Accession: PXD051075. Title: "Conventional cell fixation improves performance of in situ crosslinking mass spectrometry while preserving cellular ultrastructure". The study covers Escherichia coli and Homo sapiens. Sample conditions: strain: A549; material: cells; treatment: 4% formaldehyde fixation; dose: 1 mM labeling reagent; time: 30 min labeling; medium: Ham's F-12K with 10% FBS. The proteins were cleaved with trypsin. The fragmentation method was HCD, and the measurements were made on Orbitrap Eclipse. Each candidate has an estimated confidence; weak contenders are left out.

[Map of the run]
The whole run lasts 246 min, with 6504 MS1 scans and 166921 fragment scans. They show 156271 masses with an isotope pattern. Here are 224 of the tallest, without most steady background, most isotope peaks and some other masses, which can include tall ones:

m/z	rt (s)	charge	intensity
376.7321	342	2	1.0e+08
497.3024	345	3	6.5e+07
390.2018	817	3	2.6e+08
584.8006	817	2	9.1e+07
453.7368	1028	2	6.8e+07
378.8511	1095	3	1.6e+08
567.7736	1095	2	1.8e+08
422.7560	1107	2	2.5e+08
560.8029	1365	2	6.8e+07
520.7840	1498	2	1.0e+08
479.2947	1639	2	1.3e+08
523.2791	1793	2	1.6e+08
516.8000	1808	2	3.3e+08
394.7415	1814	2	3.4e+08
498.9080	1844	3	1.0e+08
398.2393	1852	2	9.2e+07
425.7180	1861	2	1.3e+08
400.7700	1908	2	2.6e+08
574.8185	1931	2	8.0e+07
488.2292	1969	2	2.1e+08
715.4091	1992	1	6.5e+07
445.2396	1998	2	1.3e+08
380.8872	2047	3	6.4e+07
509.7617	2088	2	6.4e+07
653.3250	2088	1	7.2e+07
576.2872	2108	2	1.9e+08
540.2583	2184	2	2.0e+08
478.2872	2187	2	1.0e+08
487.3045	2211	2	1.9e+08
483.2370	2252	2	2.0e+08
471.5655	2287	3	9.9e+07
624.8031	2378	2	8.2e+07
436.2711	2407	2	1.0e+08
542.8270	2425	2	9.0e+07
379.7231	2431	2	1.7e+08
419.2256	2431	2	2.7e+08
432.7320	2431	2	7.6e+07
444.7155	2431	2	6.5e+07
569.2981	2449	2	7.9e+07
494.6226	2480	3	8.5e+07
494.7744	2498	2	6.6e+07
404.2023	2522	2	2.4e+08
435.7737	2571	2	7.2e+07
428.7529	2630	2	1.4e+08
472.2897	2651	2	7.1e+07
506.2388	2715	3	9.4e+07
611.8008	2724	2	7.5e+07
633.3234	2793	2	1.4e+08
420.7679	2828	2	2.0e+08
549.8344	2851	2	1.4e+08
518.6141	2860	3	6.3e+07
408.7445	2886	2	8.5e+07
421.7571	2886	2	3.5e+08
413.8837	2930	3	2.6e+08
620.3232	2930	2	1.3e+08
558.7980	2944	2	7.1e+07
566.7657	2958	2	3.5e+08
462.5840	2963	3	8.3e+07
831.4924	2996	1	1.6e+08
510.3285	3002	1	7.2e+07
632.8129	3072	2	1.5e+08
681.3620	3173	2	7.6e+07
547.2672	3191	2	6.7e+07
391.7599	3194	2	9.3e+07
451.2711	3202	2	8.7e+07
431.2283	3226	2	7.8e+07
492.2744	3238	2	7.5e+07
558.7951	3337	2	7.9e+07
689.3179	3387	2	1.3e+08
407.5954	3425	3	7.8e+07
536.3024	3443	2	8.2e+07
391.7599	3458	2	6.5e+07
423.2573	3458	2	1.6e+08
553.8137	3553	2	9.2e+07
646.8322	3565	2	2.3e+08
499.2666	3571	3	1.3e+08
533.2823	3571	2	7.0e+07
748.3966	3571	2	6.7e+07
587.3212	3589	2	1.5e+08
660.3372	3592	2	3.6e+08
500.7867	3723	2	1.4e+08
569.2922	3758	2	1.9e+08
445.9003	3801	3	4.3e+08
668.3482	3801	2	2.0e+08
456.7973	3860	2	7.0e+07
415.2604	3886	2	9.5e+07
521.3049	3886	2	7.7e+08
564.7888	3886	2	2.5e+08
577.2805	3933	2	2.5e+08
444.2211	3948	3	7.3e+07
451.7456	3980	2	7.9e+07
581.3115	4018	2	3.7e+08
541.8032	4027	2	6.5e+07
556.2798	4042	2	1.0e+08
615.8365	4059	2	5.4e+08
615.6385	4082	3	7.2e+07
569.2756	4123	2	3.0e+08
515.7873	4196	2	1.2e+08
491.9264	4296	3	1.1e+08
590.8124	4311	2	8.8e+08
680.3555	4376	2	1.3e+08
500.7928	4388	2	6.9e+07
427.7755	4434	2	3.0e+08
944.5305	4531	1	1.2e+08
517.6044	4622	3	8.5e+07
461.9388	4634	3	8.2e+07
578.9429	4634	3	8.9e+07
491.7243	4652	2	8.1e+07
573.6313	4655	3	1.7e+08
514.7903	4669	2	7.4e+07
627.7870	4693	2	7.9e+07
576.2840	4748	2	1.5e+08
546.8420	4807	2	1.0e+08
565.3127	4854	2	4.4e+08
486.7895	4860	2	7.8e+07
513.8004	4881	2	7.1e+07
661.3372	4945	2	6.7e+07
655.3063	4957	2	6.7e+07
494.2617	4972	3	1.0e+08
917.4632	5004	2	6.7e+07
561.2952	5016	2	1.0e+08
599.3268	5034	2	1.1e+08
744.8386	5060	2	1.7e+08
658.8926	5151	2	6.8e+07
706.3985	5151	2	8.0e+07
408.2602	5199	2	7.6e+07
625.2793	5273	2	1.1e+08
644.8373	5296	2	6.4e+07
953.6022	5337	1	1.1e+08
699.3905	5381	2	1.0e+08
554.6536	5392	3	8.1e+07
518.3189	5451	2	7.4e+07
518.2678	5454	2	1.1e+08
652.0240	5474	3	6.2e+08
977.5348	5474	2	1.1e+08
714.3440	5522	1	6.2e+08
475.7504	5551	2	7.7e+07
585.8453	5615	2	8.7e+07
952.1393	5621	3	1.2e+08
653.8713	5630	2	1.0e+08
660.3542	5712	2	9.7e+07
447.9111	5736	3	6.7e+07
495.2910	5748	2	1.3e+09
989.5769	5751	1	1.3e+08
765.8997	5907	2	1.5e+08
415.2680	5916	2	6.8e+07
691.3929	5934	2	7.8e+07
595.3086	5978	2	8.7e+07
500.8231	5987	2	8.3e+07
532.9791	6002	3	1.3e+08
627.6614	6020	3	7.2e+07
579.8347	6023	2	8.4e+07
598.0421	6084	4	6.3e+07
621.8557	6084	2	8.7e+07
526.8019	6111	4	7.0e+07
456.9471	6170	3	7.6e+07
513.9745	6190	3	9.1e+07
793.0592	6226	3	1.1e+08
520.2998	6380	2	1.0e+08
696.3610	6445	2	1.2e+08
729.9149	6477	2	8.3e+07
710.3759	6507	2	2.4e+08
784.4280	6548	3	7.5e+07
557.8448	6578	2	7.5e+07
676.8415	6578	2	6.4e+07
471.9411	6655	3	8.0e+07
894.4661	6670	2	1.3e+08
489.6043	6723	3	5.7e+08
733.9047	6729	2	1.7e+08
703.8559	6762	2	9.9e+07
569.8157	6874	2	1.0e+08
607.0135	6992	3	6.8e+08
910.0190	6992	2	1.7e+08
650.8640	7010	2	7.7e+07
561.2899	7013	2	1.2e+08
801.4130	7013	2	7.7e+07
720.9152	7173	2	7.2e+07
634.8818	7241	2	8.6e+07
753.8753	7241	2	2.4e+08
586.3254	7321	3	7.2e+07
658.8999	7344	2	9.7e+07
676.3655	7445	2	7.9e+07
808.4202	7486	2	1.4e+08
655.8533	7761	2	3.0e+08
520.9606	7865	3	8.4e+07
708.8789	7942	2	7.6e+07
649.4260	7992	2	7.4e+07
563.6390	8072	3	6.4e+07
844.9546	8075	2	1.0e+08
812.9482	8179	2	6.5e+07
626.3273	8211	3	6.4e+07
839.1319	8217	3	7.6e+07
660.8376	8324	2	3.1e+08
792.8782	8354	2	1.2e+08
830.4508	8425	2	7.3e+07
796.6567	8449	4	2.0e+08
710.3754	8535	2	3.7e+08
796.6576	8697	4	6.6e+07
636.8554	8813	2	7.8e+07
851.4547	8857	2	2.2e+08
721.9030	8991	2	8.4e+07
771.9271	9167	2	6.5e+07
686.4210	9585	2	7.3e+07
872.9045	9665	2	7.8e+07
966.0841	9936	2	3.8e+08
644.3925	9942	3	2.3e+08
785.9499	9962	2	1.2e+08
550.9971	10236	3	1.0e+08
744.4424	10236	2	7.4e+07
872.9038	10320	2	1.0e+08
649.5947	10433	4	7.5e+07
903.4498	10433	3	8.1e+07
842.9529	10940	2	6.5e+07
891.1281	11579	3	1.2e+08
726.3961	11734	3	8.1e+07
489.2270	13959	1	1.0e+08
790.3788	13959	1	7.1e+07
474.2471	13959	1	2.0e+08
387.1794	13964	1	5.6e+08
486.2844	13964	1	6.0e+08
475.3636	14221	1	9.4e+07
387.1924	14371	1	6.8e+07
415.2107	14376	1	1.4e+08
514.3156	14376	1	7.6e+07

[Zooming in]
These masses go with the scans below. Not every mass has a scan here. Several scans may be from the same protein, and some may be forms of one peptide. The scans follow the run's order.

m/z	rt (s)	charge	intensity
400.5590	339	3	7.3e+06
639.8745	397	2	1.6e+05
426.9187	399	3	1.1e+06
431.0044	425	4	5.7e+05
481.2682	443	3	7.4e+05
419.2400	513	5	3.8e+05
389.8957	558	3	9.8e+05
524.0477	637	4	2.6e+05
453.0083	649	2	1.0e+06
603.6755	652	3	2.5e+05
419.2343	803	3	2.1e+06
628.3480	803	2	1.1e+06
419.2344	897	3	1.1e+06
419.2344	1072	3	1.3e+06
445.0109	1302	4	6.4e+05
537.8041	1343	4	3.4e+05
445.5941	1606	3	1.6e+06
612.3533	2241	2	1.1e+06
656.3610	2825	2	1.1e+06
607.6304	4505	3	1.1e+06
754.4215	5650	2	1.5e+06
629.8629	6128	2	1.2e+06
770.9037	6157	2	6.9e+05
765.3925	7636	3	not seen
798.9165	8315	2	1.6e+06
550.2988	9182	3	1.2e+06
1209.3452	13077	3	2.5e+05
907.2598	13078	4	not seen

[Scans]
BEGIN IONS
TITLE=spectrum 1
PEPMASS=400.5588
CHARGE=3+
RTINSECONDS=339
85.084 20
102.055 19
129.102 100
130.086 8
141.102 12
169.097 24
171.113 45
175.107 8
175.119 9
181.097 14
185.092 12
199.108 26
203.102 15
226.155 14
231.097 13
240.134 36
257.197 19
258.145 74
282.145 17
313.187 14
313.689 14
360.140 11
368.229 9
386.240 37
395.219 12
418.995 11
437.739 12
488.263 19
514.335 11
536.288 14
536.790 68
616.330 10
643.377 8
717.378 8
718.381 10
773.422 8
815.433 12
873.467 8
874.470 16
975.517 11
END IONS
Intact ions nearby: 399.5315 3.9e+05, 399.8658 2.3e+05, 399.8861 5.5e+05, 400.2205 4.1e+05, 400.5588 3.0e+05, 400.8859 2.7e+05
Sequence: KPTTEEKKPAA
ID confidence: 99%
Source protein: Large ribosomal subunit protein uL4 (RPL4, P36578)
Fragment matches:
- 258.145: y3
- 386.240: y4
- 514.335: y5
- 643.377: y6
- 873.467: y8
- 536.288: y10^2+
- 226.155: b2
- 240.134: y3-H2O
- 368.229: y4-H2O
- 313.187: y6-H2O^2+
- 360.140: TEE internal
- 102.055: E immonium

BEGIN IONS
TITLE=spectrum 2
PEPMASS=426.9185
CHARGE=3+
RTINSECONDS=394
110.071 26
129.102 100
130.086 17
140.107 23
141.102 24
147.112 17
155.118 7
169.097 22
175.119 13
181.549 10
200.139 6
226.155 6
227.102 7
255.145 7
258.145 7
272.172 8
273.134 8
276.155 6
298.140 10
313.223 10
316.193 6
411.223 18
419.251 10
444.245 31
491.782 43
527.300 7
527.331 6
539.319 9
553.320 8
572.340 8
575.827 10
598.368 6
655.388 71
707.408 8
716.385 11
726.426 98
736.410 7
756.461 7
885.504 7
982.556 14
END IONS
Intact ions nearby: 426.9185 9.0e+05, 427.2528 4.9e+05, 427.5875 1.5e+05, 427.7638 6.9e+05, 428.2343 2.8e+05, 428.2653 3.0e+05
Sequence: KPAPEK(prop)KPAEK
ID confidence: 90%
Source protein: Large ribosomal subunit protein uL4 (RPL4, P36578)
Fragment matches:
- 147.112: y1
- 276.155: y2
- 444.245: y4
- 572.340: y5
- 756.461: y6
- 885.504: y7
- 982.556: y8
- 491.782: y8^2+
- 527.300: y9^2+
- 575.827: y10^2+
- 226.155: b2
- 707.408: b6
- 129.102: y1-H2O
- 130.086: y1-NH3
- 258.145: y2-H2O
- 298.140: APE internal
- 411.223: PEK(prop) internal
- 539.319: PEK(prop)K internal

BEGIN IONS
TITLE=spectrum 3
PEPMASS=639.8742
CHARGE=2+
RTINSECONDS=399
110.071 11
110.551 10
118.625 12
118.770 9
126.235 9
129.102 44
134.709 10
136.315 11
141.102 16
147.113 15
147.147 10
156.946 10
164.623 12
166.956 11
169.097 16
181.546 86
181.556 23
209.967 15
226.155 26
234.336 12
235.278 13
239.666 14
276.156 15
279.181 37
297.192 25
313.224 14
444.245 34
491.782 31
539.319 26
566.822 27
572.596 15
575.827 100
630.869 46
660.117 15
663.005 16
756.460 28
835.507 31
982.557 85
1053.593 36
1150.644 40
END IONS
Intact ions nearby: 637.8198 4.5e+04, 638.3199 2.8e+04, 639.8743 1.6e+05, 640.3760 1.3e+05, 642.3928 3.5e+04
The same neutral mass as scan 2, in a different charge state and at about the same time. A modification may sit on another residue here, which would move the fragments between the two sites. Shared peaks include that scan's b2, y1, y2, y4, y6, y8, y8^2+ and y10^2+.
Sequence: KPAPEKK(prop)PAEK
ID confidence: 60%
Alternatives: KPAPEK(prop)KPAEK [30%]
Source protein: Large ribosomal subunit protein uL4 (RPL4, P36578)
Fragment matches under the best match:
- 147.113: y1
- 276.156: y2
- 444.245: y4
- 756.460: y6
- 982.557: y8
- 491.782: y8^2+
- 1053.593: y9
- 1150.644: y10
- 575.827: y10^2+
- 226.155: b2
- 297.192: b3
- 835.507: b7
- 566.822: b10^2+
- 129.102: y1-H2O
- 279.181: b3-H2O
- 630.869: p-H2O^2+
- 141.102: PA-CO internal
- 169.097: PA internal
- 313.224: KK(prop) internal
- 539.319: PEKK(prop) internal

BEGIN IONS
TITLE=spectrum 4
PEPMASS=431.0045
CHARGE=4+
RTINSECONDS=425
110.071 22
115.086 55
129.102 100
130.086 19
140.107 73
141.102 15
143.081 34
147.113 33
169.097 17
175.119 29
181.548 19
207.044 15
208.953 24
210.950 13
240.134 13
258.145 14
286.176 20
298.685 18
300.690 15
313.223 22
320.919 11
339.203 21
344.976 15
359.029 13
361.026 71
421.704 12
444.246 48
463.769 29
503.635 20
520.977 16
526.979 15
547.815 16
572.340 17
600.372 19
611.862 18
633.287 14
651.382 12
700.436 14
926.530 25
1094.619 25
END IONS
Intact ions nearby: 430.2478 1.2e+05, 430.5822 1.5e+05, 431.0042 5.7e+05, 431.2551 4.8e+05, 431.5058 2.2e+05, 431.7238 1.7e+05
Relative to scan 2, this peptide measures about 442.26 Da heavier. Shared peaks include scan 2's y1, y4 and y5.
Sequence: AAATK(prop)KPAPEKKPAEK
ID confidence: 80%
Alternatives: AAATKK(prop)PAPEKKPAEK [10%]
Source protein: Large ribosomal subunit protein uL4 (RPL4, P36578)
Fragment matches under the best match:
- 147.113: y1
- 444.246: y4
- 572.340: y5
- 700.436: y6
- 926.530: y8
- 463.769: y8^2+
- 1094.619: y10
- 547.815: y10^2+
- 611.862: y11^2+
- 526.979: y14^3+
- 143.081: b2
- 129.102: y1-H2O
- 130.086: y1-NH3
- 258.145: y2-H2O
- 115.086: a2
- 651.382: PAPEKK internal

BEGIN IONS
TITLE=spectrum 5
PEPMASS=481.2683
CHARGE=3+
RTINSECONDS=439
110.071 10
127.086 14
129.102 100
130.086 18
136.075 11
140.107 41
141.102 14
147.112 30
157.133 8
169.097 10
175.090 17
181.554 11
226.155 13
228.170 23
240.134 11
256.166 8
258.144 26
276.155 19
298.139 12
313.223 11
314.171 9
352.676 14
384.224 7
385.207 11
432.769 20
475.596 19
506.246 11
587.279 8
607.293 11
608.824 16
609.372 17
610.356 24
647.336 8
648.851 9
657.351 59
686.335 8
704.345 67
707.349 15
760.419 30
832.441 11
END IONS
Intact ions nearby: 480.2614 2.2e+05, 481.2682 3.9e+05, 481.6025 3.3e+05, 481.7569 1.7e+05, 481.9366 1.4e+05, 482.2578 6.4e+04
Sequence: KPAEK(prop)KPTTEEK
ID confidence: 85%
Source protein: Large ribosomal subunit protein uL4 (RPL4, P36578)
Fragment matches:
- 147.112: y1
- 276.155: y2
- 506.246: y4
- 607.293: y5
- 704.345: y6
- 352.676: y6^2+
- 832.441: y7
- 608.824: y10^2+
- 657.351: y11^2+
- 226.155: b2
- 610.356: b5
- 129.102: y1-H2O
- 130.086: y1-NH3
- 258.144: y2-H2O
- 686.335: y6-H2O
- 475.596: p-NH3^3+
- 141.102: PA-CO internal
- 169.097: PA internal
- 298.139: PAE internal
- 313.223: K(prop)K internal
- 314.171: EK(prop) internal
- 385.207: AEK(prop) internal

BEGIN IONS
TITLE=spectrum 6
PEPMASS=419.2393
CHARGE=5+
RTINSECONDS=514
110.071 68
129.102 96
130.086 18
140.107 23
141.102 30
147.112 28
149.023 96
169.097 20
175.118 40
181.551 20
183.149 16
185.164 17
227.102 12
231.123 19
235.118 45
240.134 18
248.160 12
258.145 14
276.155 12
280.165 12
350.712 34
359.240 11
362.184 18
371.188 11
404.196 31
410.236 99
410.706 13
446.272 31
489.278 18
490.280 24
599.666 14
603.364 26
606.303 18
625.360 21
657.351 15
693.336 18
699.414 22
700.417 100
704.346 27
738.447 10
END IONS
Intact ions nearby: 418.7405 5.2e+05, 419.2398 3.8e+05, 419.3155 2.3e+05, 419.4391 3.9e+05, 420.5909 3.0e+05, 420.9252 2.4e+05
Sequence: not identified

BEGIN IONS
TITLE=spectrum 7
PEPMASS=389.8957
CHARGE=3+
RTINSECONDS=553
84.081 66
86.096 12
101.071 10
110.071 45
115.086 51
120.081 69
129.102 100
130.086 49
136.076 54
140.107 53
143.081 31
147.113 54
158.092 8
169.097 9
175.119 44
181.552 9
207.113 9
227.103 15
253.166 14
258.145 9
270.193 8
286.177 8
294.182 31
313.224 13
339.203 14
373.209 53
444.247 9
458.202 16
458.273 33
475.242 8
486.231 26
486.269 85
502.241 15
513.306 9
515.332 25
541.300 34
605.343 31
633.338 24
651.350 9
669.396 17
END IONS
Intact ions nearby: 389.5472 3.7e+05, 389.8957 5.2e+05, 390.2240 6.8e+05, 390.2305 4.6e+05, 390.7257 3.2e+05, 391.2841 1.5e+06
Sequence: AAATK(prop)KPAPEK
ID confidence: 80%
Alternatives: AAATKK(prop)PAPEK [5%]
Source protein: Large ribosomal subunit protein uL4 (RPL4, P36578)
Fragment matches under the best match:
- 147.113: y1
- 373.209: y3
- 444.247: y4
- 541.300: y5
- 669.396: y6
- 513.306: y9^2+
- 143.081: b2
- 129.102: y1-H2O
- 130.086: y1-NH3
- 258.145: y2-H2O
- 115.086: a2
- 84.081: K-NH3 immonium

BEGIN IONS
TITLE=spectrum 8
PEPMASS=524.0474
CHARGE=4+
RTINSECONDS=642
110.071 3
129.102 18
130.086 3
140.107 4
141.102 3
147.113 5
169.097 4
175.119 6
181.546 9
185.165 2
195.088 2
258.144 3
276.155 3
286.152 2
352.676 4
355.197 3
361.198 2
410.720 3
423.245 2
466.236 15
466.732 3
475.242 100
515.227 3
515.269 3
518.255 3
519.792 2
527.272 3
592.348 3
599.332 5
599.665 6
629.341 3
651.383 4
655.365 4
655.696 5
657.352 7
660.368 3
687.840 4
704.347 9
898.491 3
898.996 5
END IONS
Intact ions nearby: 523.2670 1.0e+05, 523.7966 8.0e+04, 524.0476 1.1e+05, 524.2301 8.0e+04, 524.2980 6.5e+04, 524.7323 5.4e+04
Sequence: KPAPEKKPAEK(prop)KPTTEEK picked at isotope +1
ID confidence: 15%
Alternatives: KPAPEKKPAEKK(prop)PTTEEK picked at isotope +1 [15%]; KPAPEKK(prop)PAEKKPTTEEK picked at isotope +1 [5%]
Source protein: Large ribosomal subunit protein uL4 (RPL4, P36578), if the peptide is right
Fragment matches under the best match:
- 147.113: y1
- 276.155: y2
- 704.347: y6
- 352.676: y6^2+
- 657.352: y11^2+
- 898.491: y15^2+
- 599.332: y15^3+
- 655.365: y17^3+
- 651.383: b6
- 129.102: y1-H2O
- 130.086: y1-NH3
- 258.144: y2-H2O
- 599.665: y15^3+ iso1
- 655.696: y17^3+ iso1
- 898.996: y15^2+ iso1

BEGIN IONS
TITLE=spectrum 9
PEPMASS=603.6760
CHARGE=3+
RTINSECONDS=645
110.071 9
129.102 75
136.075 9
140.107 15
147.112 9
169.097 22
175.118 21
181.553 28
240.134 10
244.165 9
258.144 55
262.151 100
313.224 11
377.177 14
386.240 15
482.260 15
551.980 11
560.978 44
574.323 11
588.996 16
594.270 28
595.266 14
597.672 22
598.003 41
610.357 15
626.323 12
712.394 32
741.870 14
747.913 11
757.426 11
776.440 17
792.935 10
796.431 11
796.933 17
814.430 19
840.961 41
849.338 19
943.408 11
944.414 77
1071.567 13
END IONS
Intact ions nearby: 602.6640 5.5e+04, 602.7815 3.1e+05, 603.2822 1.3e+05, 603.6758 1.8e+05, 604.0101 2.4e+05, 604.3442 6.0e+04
Sequence: no peptide assigned

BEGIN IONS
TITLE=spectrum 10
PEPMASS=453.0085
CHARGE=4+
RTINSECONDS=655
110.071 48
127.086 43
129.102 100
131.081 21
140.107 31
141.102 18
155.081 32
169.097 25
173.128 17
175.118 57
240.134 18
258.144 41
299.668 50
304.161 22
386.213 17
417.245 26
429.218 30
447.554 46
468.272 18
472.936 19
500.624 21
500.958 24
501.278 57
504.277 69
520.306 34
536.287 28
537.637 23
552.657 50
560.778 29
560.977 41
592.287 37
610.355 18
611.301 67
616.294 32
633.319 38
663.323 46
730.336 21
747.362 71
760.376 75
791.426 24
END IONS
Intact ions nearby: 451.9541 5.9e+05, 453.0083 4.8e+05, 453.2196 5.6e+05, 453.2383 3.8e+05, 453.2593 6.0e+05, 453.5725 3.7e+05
Sequence: KPAEK(prop)KPTTEEKKPAA
ID confidence: 30%
Source protein: Large ribosomal subunit protein uL4 (RPL4, P36578), if the peptide is right
Fragment matches:
- 258.144: y3
- 536.287: y10^2+
- 560.977: y15^3+
- 610.355: b5
- 240.134: y3-H2O

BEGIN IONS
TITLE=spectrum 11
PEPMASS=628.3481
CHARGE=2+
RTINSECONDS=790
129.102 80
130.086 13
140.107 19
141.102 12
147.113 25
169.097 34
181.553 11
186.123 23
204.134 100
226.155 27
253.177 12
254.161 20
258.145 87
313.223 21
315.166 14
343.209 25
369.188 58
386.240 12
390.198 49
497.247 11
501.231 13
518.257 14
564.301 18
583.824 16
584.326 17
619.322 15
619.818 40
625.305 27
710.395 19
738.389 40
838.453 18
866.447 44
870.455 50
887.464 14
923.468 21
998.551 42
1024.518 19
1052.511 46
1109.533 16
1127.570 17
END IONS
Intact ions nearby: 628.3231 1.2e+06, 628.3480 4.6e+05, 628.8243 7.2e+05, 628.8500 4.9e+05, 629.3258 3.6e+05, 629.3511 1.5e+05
Against scan 1, this peptide measures about 56.03 Da heavier. The peaks in common include that scan's b2, y3 and y4. Shifted by that mass, divided by the ion's charge: that scan's y10^2+ to 564.301.
Sequence: KPTTEEK(prop)KPAA
ID confidence: 90%
Source protein: Large ribosomal subunit protein uL4 (RPL4, P36578)
Fragment matches:
- 258.145: y3
- 386.240: y4
- 564.301: y10^2+
- 226.155: b2
- 870.455: b7
- 998.551: b8
- 583.824: b10^2+
- 584.326: b10^2+ iso1

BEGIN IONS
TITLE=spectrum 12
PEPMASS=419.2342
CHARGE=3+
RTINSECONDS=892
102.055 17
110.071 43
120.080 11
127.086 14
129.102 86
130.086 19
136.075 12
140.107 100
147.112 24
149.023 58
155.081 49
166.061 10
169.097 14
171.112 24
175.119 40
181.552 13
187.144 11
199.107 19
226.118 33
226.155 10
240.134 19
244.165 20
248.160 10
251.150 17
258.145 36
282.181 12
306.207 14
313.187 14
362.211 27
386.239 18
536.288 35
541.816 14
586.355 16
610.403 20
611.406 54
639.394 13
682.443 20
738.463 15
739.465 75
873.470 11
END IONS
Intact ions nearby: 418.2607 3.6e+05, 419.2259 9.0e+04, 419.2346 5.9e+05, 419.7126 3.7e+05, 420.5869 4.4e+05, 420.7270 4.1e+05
Sequence: K(prop)PTTEEKKPAA
ID confidence: 30%
Alternatives: KPTTEEK(prop)KPAA [10%]
Source protein: Large ribosomal subunit protein uL4 (RPL4, P36578), if the peptide is right
Fragment matches under the best match:
- 258.145: y3
- 386.239: y4
- 873.470: y8
- 536.288: y10^2+
- 282.181: b2
- 240.134: y3-H2O
- 313.187: y6-H2O^2+
- 102.055: E immonium

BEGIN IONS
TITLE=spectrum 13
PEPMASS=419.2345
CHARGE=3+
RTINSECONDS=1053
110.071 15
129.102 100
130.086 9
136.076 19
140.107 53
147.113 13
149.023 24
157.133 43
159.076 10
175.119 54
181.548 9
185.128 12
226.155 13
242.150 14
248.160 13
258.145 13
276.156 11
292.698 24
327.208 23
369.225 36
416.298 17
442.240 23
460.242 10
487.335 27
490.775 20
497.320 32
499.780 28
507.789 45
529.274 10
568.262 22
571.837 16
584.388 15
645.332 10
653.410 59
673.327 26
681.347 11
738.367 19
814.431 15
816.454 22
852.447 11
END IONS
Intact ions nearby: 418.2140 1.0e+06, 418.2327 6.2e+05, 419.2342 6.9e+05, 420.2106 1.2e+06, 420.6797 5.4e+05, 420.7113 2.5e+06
Sequence: KPTTEEKK(prop)PAA
ID confidence: 35%
Source protein: Large ribosomal subunit protein uL4 (RPL4, P36578), if the peptide is right
Fragment matches:
- 258.145: y3
- 226.155: b2
- 814.431: b7
- 499.780: b8^2+
- 490.775: b8-H2O^2+

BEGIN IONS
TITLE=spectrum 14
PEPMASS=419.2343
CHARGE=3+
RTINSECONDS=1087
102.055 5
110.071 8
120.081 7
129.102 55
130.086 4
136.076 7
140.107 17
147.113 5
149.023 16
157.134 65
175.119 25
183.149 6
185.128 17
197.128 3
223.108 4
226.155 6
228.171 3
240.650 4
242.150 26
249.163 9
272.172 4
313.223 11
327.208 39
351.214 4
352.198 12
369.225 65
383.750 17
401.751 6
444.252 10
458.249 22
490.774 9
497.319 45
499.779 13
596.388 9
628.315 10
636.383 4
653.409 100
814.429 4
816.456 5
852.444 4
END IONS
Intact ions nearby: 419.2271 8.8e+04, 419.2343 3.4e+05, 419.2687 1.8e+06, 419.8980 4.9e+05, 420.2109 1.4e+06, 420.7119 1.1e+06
Sequence: no confident match

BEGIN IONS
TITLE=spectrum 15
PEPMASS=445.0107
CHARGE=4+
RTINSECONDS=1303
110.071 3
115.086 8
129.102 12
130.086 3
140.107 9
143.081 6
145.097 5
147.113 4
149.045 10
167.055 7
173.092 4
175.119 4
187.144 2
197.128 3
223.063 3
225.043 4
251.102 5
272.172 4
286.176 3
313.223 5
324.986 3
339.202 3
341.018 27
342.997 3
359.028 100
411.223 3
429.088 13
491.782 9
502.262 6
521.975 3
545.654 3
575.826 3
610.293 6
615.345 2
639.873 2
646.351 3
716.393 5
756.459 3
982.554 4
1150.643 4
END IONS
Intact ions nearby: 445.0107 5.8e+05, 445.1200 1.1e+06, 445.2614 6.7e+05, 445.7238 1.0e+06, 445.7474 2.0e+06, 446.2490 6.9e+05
Sequence: AAATK(prop)KPAPEKK(prop)PAEK
ID confidence: 20%
Alternatives: AAATK(prop)KPAPEK(prop)KPAEK [15%]
Source protein: Large ribosomal subunit protein uL4 (RPL4, P36578), if the peptide is right
Fragment matches under the best match:
- 147.113: y1
- 756.459: y6
- 982.554: y8
- 491.782: y8^2+
- 1150.643: y10
- 575.826: y10^2+
- 639.873: y11^2+
- 521.975: y13^3+
- 545.654: y14^3+
- 143.081: b2
- 129.102: y1-H2O
- 130.086: y1-NH3
- 115.086: a2

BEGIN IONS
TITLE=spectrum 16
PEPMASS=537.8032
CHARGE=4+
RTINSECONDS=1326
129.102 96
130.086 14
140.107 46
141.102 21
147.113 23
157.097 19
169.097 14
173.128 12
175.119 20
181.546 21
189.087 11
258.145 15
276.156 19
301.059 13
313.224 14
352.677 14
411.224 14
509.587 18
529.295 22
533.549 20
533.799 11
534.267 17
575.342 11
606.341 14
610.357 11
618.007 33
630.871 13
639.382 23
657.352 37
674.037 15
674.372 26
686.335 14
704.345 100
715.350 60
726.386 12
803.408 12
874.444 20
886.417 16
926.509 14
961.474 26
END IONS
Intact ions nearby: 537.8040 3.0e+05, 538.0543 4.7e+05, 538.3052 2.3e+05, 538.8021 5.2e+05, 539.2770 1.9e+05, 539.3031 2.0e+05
Sequence: KPAPEK(prop)KPAEKK(prop)PTTEEK
ID confidence: 10%
Alternatives: KPAPEKK(prop)PAEKK(prop)PTTEEK [5%]; K(prop)PAPEKKPAEKK(prop)PTTEEK [5%]; KPAPEK(prop)KPAEK(prop)KPTTEEK [5%]
Source protein: Large ribosomal subunit protein uL4 (RPL4, P36578), if the peptide is right
Fragment matches under the best match:
- 147.113: y1
- 276.156: y2
- 704.345: y6
- 352.677: y6^2+
- 657.352: y11^2+
- 926.509: y15^2+
- 618.007: y15^3+
- 674.037: y17^3+
- 630.871: b11^2+
- 129.102: y1-H2O
- 130.086: y1-NH3
- 258.145: y2-H2O
- 686.335: y6-H2O
- 533.549: p-NH3^4+
- 411.224: PEK(prop) internal
- 610.357: PAEKK(prop) internal
- 533.799: p-NH3^4+ iso1
- 674.372: y17^3+ iso1

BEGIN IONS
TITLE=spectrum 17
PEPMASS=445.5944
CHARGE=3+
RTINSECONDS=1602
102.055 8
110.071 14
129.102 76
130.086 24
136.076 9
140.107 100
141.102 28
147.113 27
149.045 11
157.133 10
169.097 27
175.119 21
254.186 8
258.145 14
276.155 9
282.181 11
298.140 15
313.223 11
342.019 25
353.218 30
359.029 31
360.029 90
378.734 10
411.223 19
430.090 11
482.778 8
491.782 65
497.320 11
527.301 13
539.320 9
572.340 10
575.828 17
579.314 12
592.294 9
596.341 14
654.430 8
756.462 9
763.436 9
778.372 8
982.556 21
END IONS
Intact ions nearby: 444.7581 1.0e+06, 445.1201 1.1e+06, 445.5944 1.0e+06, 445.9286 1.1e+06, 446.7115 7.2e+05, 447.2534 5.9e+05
Compared with scan 2, the neutral mass is about 56.03 Da heavier. Recurring here: that scan's y1, y2, y5, y6, y8, y8^2+, y9^2+ and y10^2+. Moved by the same mass: that scan's b2 to 282.181, b6 to 763.436.
Sequence: K(prop)PAPEK(prop)KPAEK
ID confidence: 70%
Alternatives: (prop)-KPAPEK(prop)KPAEK [20%]
Source protein: Large ribosomal subunit protein uL4 (RPL4, P36578)
Fragment matches under the best match:
- 147.113: y1
- 276.155: y2
- 572.340: y5
- 756.462: y6
- 378.734: y6^2+
- 982.556: y8
- 491.782: y8^2+
- 527.301: y9^2+
- 575.828: y10^2+
- 282.181: b2
- 353.218: b3
- 579.314: b5
- 763.436: b6
- 129.102: y1-H2O
- 130.086: y1-NH3
- 258.145: y2-H2O
- 482.778: y8-H2O^2+
- 157.133: a1
- 254.186: a2
- 298.140: APE internal
- 411.223: PEK(prop) internal
- 539.320: PEK(prop)K internal
- 102.055: E immonium

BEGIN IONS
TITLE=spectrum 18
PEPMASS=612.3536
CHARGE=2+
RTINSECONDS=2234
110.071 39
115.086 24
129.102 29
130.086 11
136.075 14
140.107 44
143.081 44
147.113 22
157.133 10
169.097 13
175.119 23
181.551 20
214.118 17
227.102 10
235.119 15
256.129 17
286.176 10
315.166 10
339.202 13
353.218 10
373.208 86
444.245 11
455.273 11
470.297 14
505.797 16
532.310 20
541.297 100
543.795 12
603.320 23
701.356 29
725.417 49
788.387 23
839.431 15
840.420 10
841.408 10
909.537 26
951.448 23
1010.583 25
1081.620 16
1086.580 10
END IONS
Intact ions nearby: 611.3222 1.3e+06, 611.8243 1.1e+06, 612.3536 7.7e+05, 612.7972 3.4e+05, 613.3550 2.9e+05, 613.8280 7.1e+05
Sequence: AAATK(prop)K(prop)PAPEK
ID confidence: 90%
Source protein: Large ribosomal subunit protein uL4 (RPL4, P36578)
Fragment matches:
- 147.113: y1
- 373.208: y3
- 444.245: y4
- 541.297: y5
- 725.417: y6
- 909.537: y7
- 455.273: y7^2+
- 1010.583: y8
- 505.797: y8^2+
- 1081.620: y9
- 143.081: b2
- 214.118: b3
- 315.166: b4
- 129.102: y1-H2O
- 130.086: y1-NH3
- 532.310: y9-H2O^2+
- 115.086: a2
- 169.097: PA internal
- 227.102: PE internal
- 286.176: TK(prop) internal
- 353.218: K(prop)PA internal
- 470.297: TK(prop)K(prop) internal

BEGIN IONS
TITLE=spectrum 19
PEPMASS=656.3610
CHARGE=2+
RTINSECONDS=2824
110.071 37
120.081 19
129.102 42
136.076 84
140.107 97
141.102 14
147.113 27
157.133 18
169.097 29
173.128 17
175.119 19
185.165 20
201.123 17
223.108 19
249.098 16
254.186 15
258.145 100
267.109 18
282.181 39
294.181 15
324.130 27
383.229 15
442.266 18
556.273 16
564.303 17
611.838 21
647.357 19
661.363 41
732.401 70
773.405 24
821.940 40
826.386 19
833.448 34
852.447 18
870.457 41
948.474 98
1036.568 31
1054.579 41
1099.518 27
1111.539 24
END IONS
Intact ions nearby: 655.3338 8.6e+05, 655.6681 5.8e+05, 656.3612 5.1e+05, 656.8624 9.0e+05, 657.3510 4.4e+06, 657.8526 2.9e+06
Compared with scan 11, the neutral mass is about 56.03 Da heavier. Recurring here: that scan's b7 and y3. Shifted by that mass, divided by the ion's charge: that scan's b8 to 1054.579, b10^2+ to 611.838, y4 to 442.266.
Sequence: KPTTEEK(prop)K(prop)PAA
ID confidence: 85%
Source protein: Large ribosomal subunit protein uL4 (RPL4, P36578)
Fragment matches:
- 258.145: y3
- 442.266: y4
- 870.457: b7
- 1054.579: b8
- 611.838: b10^2+
- 852.447: b7-H2O
- 1036.568: b8-H2O
- 647.357: p-H2O^2+

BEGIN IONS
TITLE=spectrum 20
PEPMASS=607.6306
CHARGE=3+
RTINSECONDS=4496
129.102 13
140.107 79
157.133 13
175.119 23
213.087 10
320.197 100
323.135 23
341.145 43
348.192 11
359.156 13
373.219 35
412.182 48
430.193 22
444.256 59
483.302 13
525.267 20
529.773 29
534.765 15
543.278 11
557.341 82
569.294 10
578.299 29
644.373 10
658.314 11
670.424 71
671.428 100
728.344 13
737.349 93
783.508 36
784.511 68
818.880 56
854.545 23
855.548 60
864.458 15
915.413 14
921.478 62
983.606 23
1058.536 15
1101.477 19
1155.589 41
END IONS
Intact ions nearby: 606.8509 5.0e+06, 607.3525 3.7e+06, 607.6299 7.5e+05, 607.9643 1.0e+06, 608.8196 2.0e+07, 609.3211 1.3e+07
Sequence: K(prop)YGTC(cam)PHGGYGLGLER
ID confidence: 85%
Alternatives: (prop)-KYGTC(cam)PHGGYGLGLER [5%]
Source protein: Asparagine--tRNA ligase, cytoplasmic (NARS1, O43776)
Fragment matches under the best match:
- 175.119: y1
- 644.373: y6
- 864.458: y8
- 921.478: y9
- 1058.536: y10
- 529.773: y10^2+
- 1155.589: y11
- 578.299: y11^2+
- 658.314: y12^2+
- 737.349: y14^2+
- 818.880: y15^2+
- 348.192: b2
- 569.294: y11-H2O^2+
- 728.344: y14-H2O^2+
- 157.133: a1
- 320.197: a2

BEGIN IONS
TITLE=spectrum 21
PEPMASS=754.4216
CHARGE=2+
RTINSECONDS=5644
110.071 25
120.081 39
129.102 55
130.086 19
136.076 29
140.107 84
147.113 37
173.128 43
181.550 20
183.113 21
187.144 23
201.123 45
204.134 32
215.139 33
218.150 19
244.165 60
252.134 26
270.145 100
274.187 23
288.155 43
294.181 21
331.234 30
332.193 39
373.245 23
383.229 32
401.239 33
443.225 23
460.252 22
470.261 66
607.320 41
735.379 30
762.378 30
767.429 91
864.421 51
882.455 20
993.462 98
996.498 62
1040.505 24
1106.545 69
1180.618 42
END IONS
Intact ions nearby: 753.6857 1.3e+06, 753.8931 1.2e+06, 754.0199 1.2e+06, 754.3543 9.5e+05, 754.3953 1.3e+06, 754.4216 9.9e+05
Sequence: ITIK(prop)NDPSLPEPK
ID confidence: 90%
Source protein: Asparagine--tRNA ligase, cytoplasmic (NARS1, O43776)
Fragment matches:
- 147.113: y1
- 244.165: y2
- 470.261: y4
- 767.429: y7
- 882.455: y8
- 996.498: y9
- 1180.618: y10
- 215.139: b2
- 129.102: y1-H2O
- 130.086: y1-NH3
- 187.144: a2

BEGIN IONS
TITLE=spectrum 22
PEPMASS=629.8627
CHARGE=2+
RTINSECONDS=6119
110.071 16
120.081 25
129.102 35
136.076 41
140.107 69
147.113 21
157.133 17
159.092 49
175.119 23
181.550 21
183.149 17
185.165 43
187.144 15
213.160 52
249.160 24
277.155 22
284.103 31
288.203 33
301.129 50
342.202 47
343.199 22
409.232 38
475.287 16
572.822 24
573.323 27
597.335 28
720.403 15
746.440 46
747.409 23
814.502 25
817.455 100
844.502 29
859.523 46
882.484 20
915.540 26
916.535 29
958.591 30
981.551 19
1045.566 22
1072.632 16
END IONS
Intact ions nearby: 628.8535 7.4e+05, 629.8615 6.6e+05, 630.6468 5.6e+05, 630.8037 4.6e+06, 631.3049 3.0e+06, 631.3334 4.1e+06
Sequence: WNVISK(prop)SQLK
ID confidence: 90%
Source protein: Asparagine--tRNA ligase, cytoplasmic (NARS1, O43776)
Fragment matches:
- 147.113: y1
- 475.287: y4
- 746.440: y6
- 859.523: y7
- 958.591: y8
- 1072.632: y9
- 301.129: b2
- 129.102: y1-H2O
- 284.103: b2-NH3
- 159.092: W immonium

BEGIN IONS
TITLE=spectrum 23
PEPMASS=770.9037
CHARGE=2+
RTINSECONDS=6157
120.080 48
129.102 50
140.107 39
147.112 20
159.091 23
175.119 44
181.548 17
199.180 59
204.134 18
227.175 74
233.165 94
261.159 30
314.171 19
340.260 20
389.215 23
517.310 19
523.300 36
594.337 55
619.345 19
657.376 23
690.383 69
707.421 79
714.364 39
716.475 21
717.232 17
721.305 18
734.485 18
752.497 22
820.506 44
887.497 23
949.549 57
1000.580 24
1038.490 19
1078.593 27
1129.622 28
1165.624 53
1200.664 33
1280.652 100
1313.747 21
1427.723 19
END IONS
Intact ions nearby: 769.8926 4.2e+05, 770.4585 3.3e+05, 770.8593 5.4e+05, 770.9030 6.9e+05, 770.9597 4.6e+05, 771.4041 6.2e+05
Sequence: IFDSEEILAGYKR
ID confidence: 99%
Source protein: Asparagine--tRNA ligase, cytoplasmic (NARS1, O43776)
Fragment matches:
- 175.119: y1
- 523.300: y4
- 594.337: y5
- 707.421: y6
- 820.506: y7
- 949.549: y8
- 1078.593: y9
- 1165.624: y10
- 1280.652: y11
- 1427.723: y12
- 714.364: y12^2+
- 261.159: b2
- 721.305: b6
- 233.165: a2
- 120.080: F immonium
Another precursor seems to contribute: ILLAELEQLKGQGK/2 at m/z 770.46, with y1 147.112, y2 204.134, b2 227.175, b3 340.260, y4 389.215, y5 517.310, y8 887.497, y9 1000.580, y10 1129.622, y11 1200.664, y12 1313.747

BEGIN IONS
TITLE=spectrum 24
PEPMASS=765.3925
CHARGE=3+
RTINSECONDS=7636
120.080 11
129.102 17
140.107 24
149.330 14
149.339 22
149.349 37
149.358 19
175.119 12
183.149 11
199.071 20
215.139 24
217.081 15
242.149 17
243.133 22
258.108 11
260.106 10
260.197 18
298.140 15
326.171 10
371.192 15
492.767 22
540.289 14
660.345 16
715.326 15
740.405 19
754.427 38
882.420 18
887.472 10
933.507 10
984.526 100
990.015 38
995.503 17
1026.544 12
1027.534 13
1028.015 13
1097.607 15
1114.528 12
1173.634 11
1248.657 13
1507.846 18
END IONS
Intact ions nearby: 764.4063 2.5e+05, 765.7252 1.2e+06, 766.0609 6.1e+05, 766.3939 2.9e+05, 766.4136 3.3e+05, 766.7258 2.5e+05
Sequence: ESVPLDDQEK(prop)LPFTVVHER
ID confidence: 35%
Source protein: GPI-anchor transamidase component PIGS (PIGS, Q96S52), if the peptide is right
Fragment matches:
- 175.119: y1
- 540.289: y4
- 740.405: y6
- 887.472: y7
- 984.526: y8
- 492.767: y8^2+
- 1097.607: y9
- 990.015: y16^2+
- 660.345: y16^3+
- 217.081: b2
- 199.071: b2-H2O
- 298.140: b3-H2O
- 326.171: PLD internal
- 120.080: F immonium

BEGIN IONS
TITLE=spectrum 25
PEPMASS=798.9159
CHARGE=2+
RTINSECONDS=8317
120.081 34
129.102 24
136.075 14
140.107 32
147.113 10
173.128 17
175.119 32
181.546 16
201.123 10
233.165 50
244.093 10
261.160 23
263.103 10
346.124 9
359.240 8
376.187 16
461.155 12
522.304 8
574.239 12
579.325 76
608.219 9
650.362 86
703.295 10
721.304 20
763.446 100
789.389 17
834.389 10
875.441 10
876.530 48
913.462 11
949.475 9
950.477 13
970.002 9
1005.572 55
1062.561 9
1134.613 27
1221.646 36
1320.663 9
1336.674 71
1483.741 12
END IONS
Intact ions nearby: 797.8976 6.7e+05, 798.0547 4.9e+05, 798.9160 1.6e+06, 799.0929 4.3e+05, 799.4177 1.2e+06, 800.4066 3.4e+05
Compared with scan 23, this peptide measures about 56.02 Da heavier. Recurring here: that scan's b2, b6 and y1. Moved by the same mass: that scan's y4 to 579.325, y5 to 650.362, y6 to 763.446, y7 to 876.530, y8 to 1005.572.
Sequence: IFDSEEILAGYK(prop)R
ID confidence: 90%
Source protein: Asparagine--tRNA ligase, cytoplasmic (NARS1, O43776)
Fragment matches:
- 175.119: y1
- 359.240: y2
- 522.304: y3
- 579.325: y4
- 650.362: y5
- 763.446: y6
- 876.530: y7
- 1005.572: y8
- 1134.613: y9
- 1221.646: y10
- 1336.674: y11
- 1483.741: y12
- 261.160: b2
- 376.187: b3
- 721.304: b6
- 834.389: b7
- 703.295: b6-H2O
- 233.165: a2
- 263.103: FD internal
- 346.124: SEE internal
- 461.155: DSEE internal
- 120.081: F immonium
- 136.075: Y immonium

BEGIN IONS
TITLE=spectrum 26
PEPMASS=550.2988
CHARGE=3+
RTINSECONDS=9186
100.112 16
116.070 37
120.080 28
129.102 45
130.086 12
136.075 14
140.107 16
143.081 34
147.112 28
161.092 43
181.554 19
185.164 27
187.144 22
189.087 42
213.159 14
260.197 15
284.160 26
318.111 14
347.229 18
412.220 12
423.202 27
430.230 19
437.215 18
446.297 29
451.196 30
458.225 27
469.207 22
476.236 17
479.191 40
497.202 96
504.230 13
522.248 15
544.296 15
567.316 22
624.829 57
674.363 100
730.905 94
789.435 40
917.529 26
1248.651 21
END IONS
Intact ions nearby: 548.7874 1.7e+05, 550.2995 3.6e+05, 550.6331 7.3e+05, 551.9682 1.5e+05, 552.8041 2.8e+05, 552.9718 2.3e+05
Sequence: STIVDCLKDLDVSIK
ID confidence: 99%
Source protein: AP-1 complex subunit gamma-1 (AP1G1, O43747)
Fragment matches:
- 147.112: y1
- 260.197: y2
- 347.229: y3
- 446.297: y4
- 789.435: y7
- 917.529: y8
- 567.316: y10^2+
- 1248.651: y11
- 624.829: y11^2+
- 674.363: y12^2+
- 730.905: y13^2+
- 189.087: b2
- 129.102: y1-H2O
- 130.086: y1-NH3
- 284.160: b3-H2O
- 161.092: a2
- 544.296: p-H2O^3+
- 185.164: IV-CO internal
- 213.159: IV internal
- 318.111: VDC internal

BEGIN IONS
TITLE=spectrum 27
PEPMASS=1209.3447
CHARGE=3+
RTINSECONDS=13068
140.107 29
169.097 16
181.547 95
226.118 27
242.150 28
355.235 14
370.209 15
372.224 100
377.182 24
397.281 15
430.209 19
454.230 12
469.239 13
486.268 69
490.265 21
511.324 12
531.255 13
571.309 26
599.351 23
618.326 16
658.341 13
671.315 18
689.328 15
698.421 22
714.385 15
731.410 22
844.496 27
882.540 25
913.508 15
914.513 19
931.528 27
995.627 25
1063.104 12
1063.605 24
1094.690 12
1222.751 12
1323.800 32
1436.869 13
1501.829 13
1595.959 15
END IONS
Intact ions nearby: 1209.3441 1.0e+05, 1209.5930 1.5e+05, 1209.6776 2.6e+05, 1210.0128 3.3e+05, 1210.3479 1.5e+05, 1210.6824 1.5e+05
Sequence: TFQLQLLSPSSSIVPAFNTGTITQVIK(prop)VLNPQK
ID confidence: 90%
Source protein: AP-1 complex subunit gamma-1 (AP1G1, O43747)
Fragment matches:
- 372.224: y3
- 486.268: y4
- 599.351: y5
- 698.421: y6
- 882.540: y7
- 995.627: y8
- 1094.690: y9
- 1222.751: y10
- 1323.800: y11
- 1063.104: y19^2+
- 377.182: b3
- 490.265: b4
- 618.326: b5
- 731.410: b6
- 844.496: b7
- 931.528: b8
- 1501.829: b14
- 469.239: y4-NH3
- 714.385: b6-NH3
- 913.508: b8-H2O
- 169.097: PA internal
- 226.118: PQ internal
- 242.150: QL internal
- 355.235: LQL internal
- 370.209: QLQ internal
- 397.281: VIK(prop) internal
- 430.209: PAFN internal
- 511.324: K(prop)VLN internal
- 531.255: PAFNT internal
- 571.309: PSSSIV internal
- 1063.605: y19^2+ iso1

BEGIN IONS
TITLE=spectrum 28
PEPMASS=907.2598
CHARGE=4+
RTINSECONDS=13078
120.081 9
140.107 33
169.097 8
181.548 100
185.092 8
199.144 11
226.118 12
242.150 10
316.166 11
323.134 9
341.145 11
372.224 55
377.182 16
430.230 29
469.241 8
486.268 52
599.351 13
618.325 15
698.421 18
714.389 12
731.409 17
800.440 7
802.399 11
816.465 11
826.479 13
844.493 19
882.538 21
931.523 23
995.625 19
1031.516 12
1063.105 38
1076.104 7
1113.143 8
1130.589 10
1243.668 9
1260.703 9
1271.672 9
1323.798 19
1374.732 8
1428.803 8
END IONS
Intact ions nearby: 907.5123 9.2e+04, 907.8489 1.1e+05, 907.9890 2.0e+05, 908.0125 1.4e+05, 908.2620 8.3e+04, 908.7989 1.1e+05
Sequence: TFQLQLLSPSSSIVPAFNTGTITQVIK(prop)VLNPQK
ID confidence: 40%
Source protein: AP-1 complex subunit gamma-1 (AP1G1, O43747), if the peptide is right
Fragment matches:
- 372.224: y3
- 486.268: y4
- 599.351: y5
- 698.421: y6
- 882.538: y7
- 995.625: y8
- 1323.798: y11
- 1063.105: y19^2+
- 377.182: b3
- 618.325: b5
- 731.409: b6
- 844.493: b7
- 931.523: b8
- 469.241: y4-NH3
- 714.389: b6-NH3
- 826.479: b7-H2O
- 1271.672: b12-H2O
- 169.097: PA internal
- 185.092: SP internal
- 226.118: PQ internal
- 242.150: QL internal
- 316.166: PAF internal
- 120.081: F immonium

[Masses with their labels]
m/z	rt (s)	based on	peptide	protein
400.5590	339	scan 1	KPTTEEKKPAA	RPL4
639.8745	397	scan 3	KPAPEKK(prop)PAEK (site uncertain)	RPL4
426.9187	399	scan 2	KPAPEK(prop)KPAEK	RPL4
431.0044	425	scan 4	AAATK(prop)KPAPEKKPAEK (site uncertain)	RPL4
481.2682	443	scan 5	KPAEK(prop)KPTTEEK	RPL4
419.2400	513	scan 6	unlabelled	-
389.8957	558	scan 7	AAATK(prop)KPAPEK (site uncertain)	RPL4
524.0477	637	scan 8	KPAPEKKPAEK(prop)KPTTEEK picked at isotope +1 (only a guess)	RPL4, if the peptide is right
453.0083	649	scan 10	KPAEK(prop)KPTTEEKKPAA (only a guess)	RPL4, if the peptide is right
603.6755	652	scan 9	unlabelled	-
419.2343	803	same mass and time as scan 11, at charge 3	KPTTEEK(prop)KPAA	RPL4
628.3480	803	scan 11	KPTTEEK(prop)KPAA	RPL4
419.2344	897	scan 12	K(prop)PTTEEKKPAA (only a guess)	RPL4, if the peptide is right
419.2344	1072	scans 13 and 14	KPTTEEKK(prop)PAA (only a guess)	RPL4, if the peptide is right
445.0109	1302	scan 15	AAATK(prop)KPAPEKK(prop)PAEK (only a guess)	RPL4, if the peptide is right
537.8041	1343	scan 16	KPAPEK(prop)KPAEKK(prop)PTTEEK (only a guess)	RPL4, if the peptide is right
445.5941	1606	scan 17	K(prop)PAPEK(prop)KPAEK (site uncertain)	RPL4
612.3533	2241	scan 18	AAATK(prop)K(prop)PAPEK	RPL4
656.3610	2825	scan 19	KPTTEEK(prop)K(prop)PAA	RPL4
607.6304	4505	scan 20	K(prop)YGTC(cam)PHGGYGLGLER (site uncertain)	NARS1
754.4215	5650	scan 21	ITIK(prop)NDPSLPEPK	NARS1
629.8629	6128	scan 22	WNVISK(prop)SQLK	NARS1
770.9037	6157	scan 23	IFDSEEILAGYKR	NARS1
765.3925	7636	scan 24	ESVPLDDQEK(prop)LPFTVVHER (only a guess)	PIGS, if the peptide is right
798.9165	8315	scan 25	IFDSEEILAGYK(prop)R	NARS1
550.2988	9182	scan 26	STIVDCLKDLDVSIK	AP1G1
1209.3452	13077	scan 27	TFQLQLLSPSSSIVPAFNTGTITQVIK(prop)VLNPQK	AP1G1
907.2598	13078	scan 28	TFQLQLLSPSSSIVPAFNTGTITQVIK(prop)VLNPQK (only a guess)	AP1G1, if the peptide is right

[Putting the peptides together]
- Scans 1, 2, 3, 4, 5, 7, 11, 17, 18 and 19: 5 peptides of Large ribosomal subunit protein uL4 (RPL4, P36578). These scans cover residues 401-427 of its 427 residues. Scans 8, 10, 12, 13, 15 and 16 may belong here too.
- Scans 20, 21, 22, 23 and 25: 4 peptides of Asparagine--tRNA ligase, cytoplasmic (NARS1, O43776). These scans cover residues 55-64, 101-113, 479-491 and 507-522 of its 548 residues.
- Scans 26 and 27: 2 peptides of AP-1 complex subunit gamma-1 (AP1G1, O43747). These scans cover residues 348-362 and 757-789 of its 822 residues. Scan 28 may belong here too.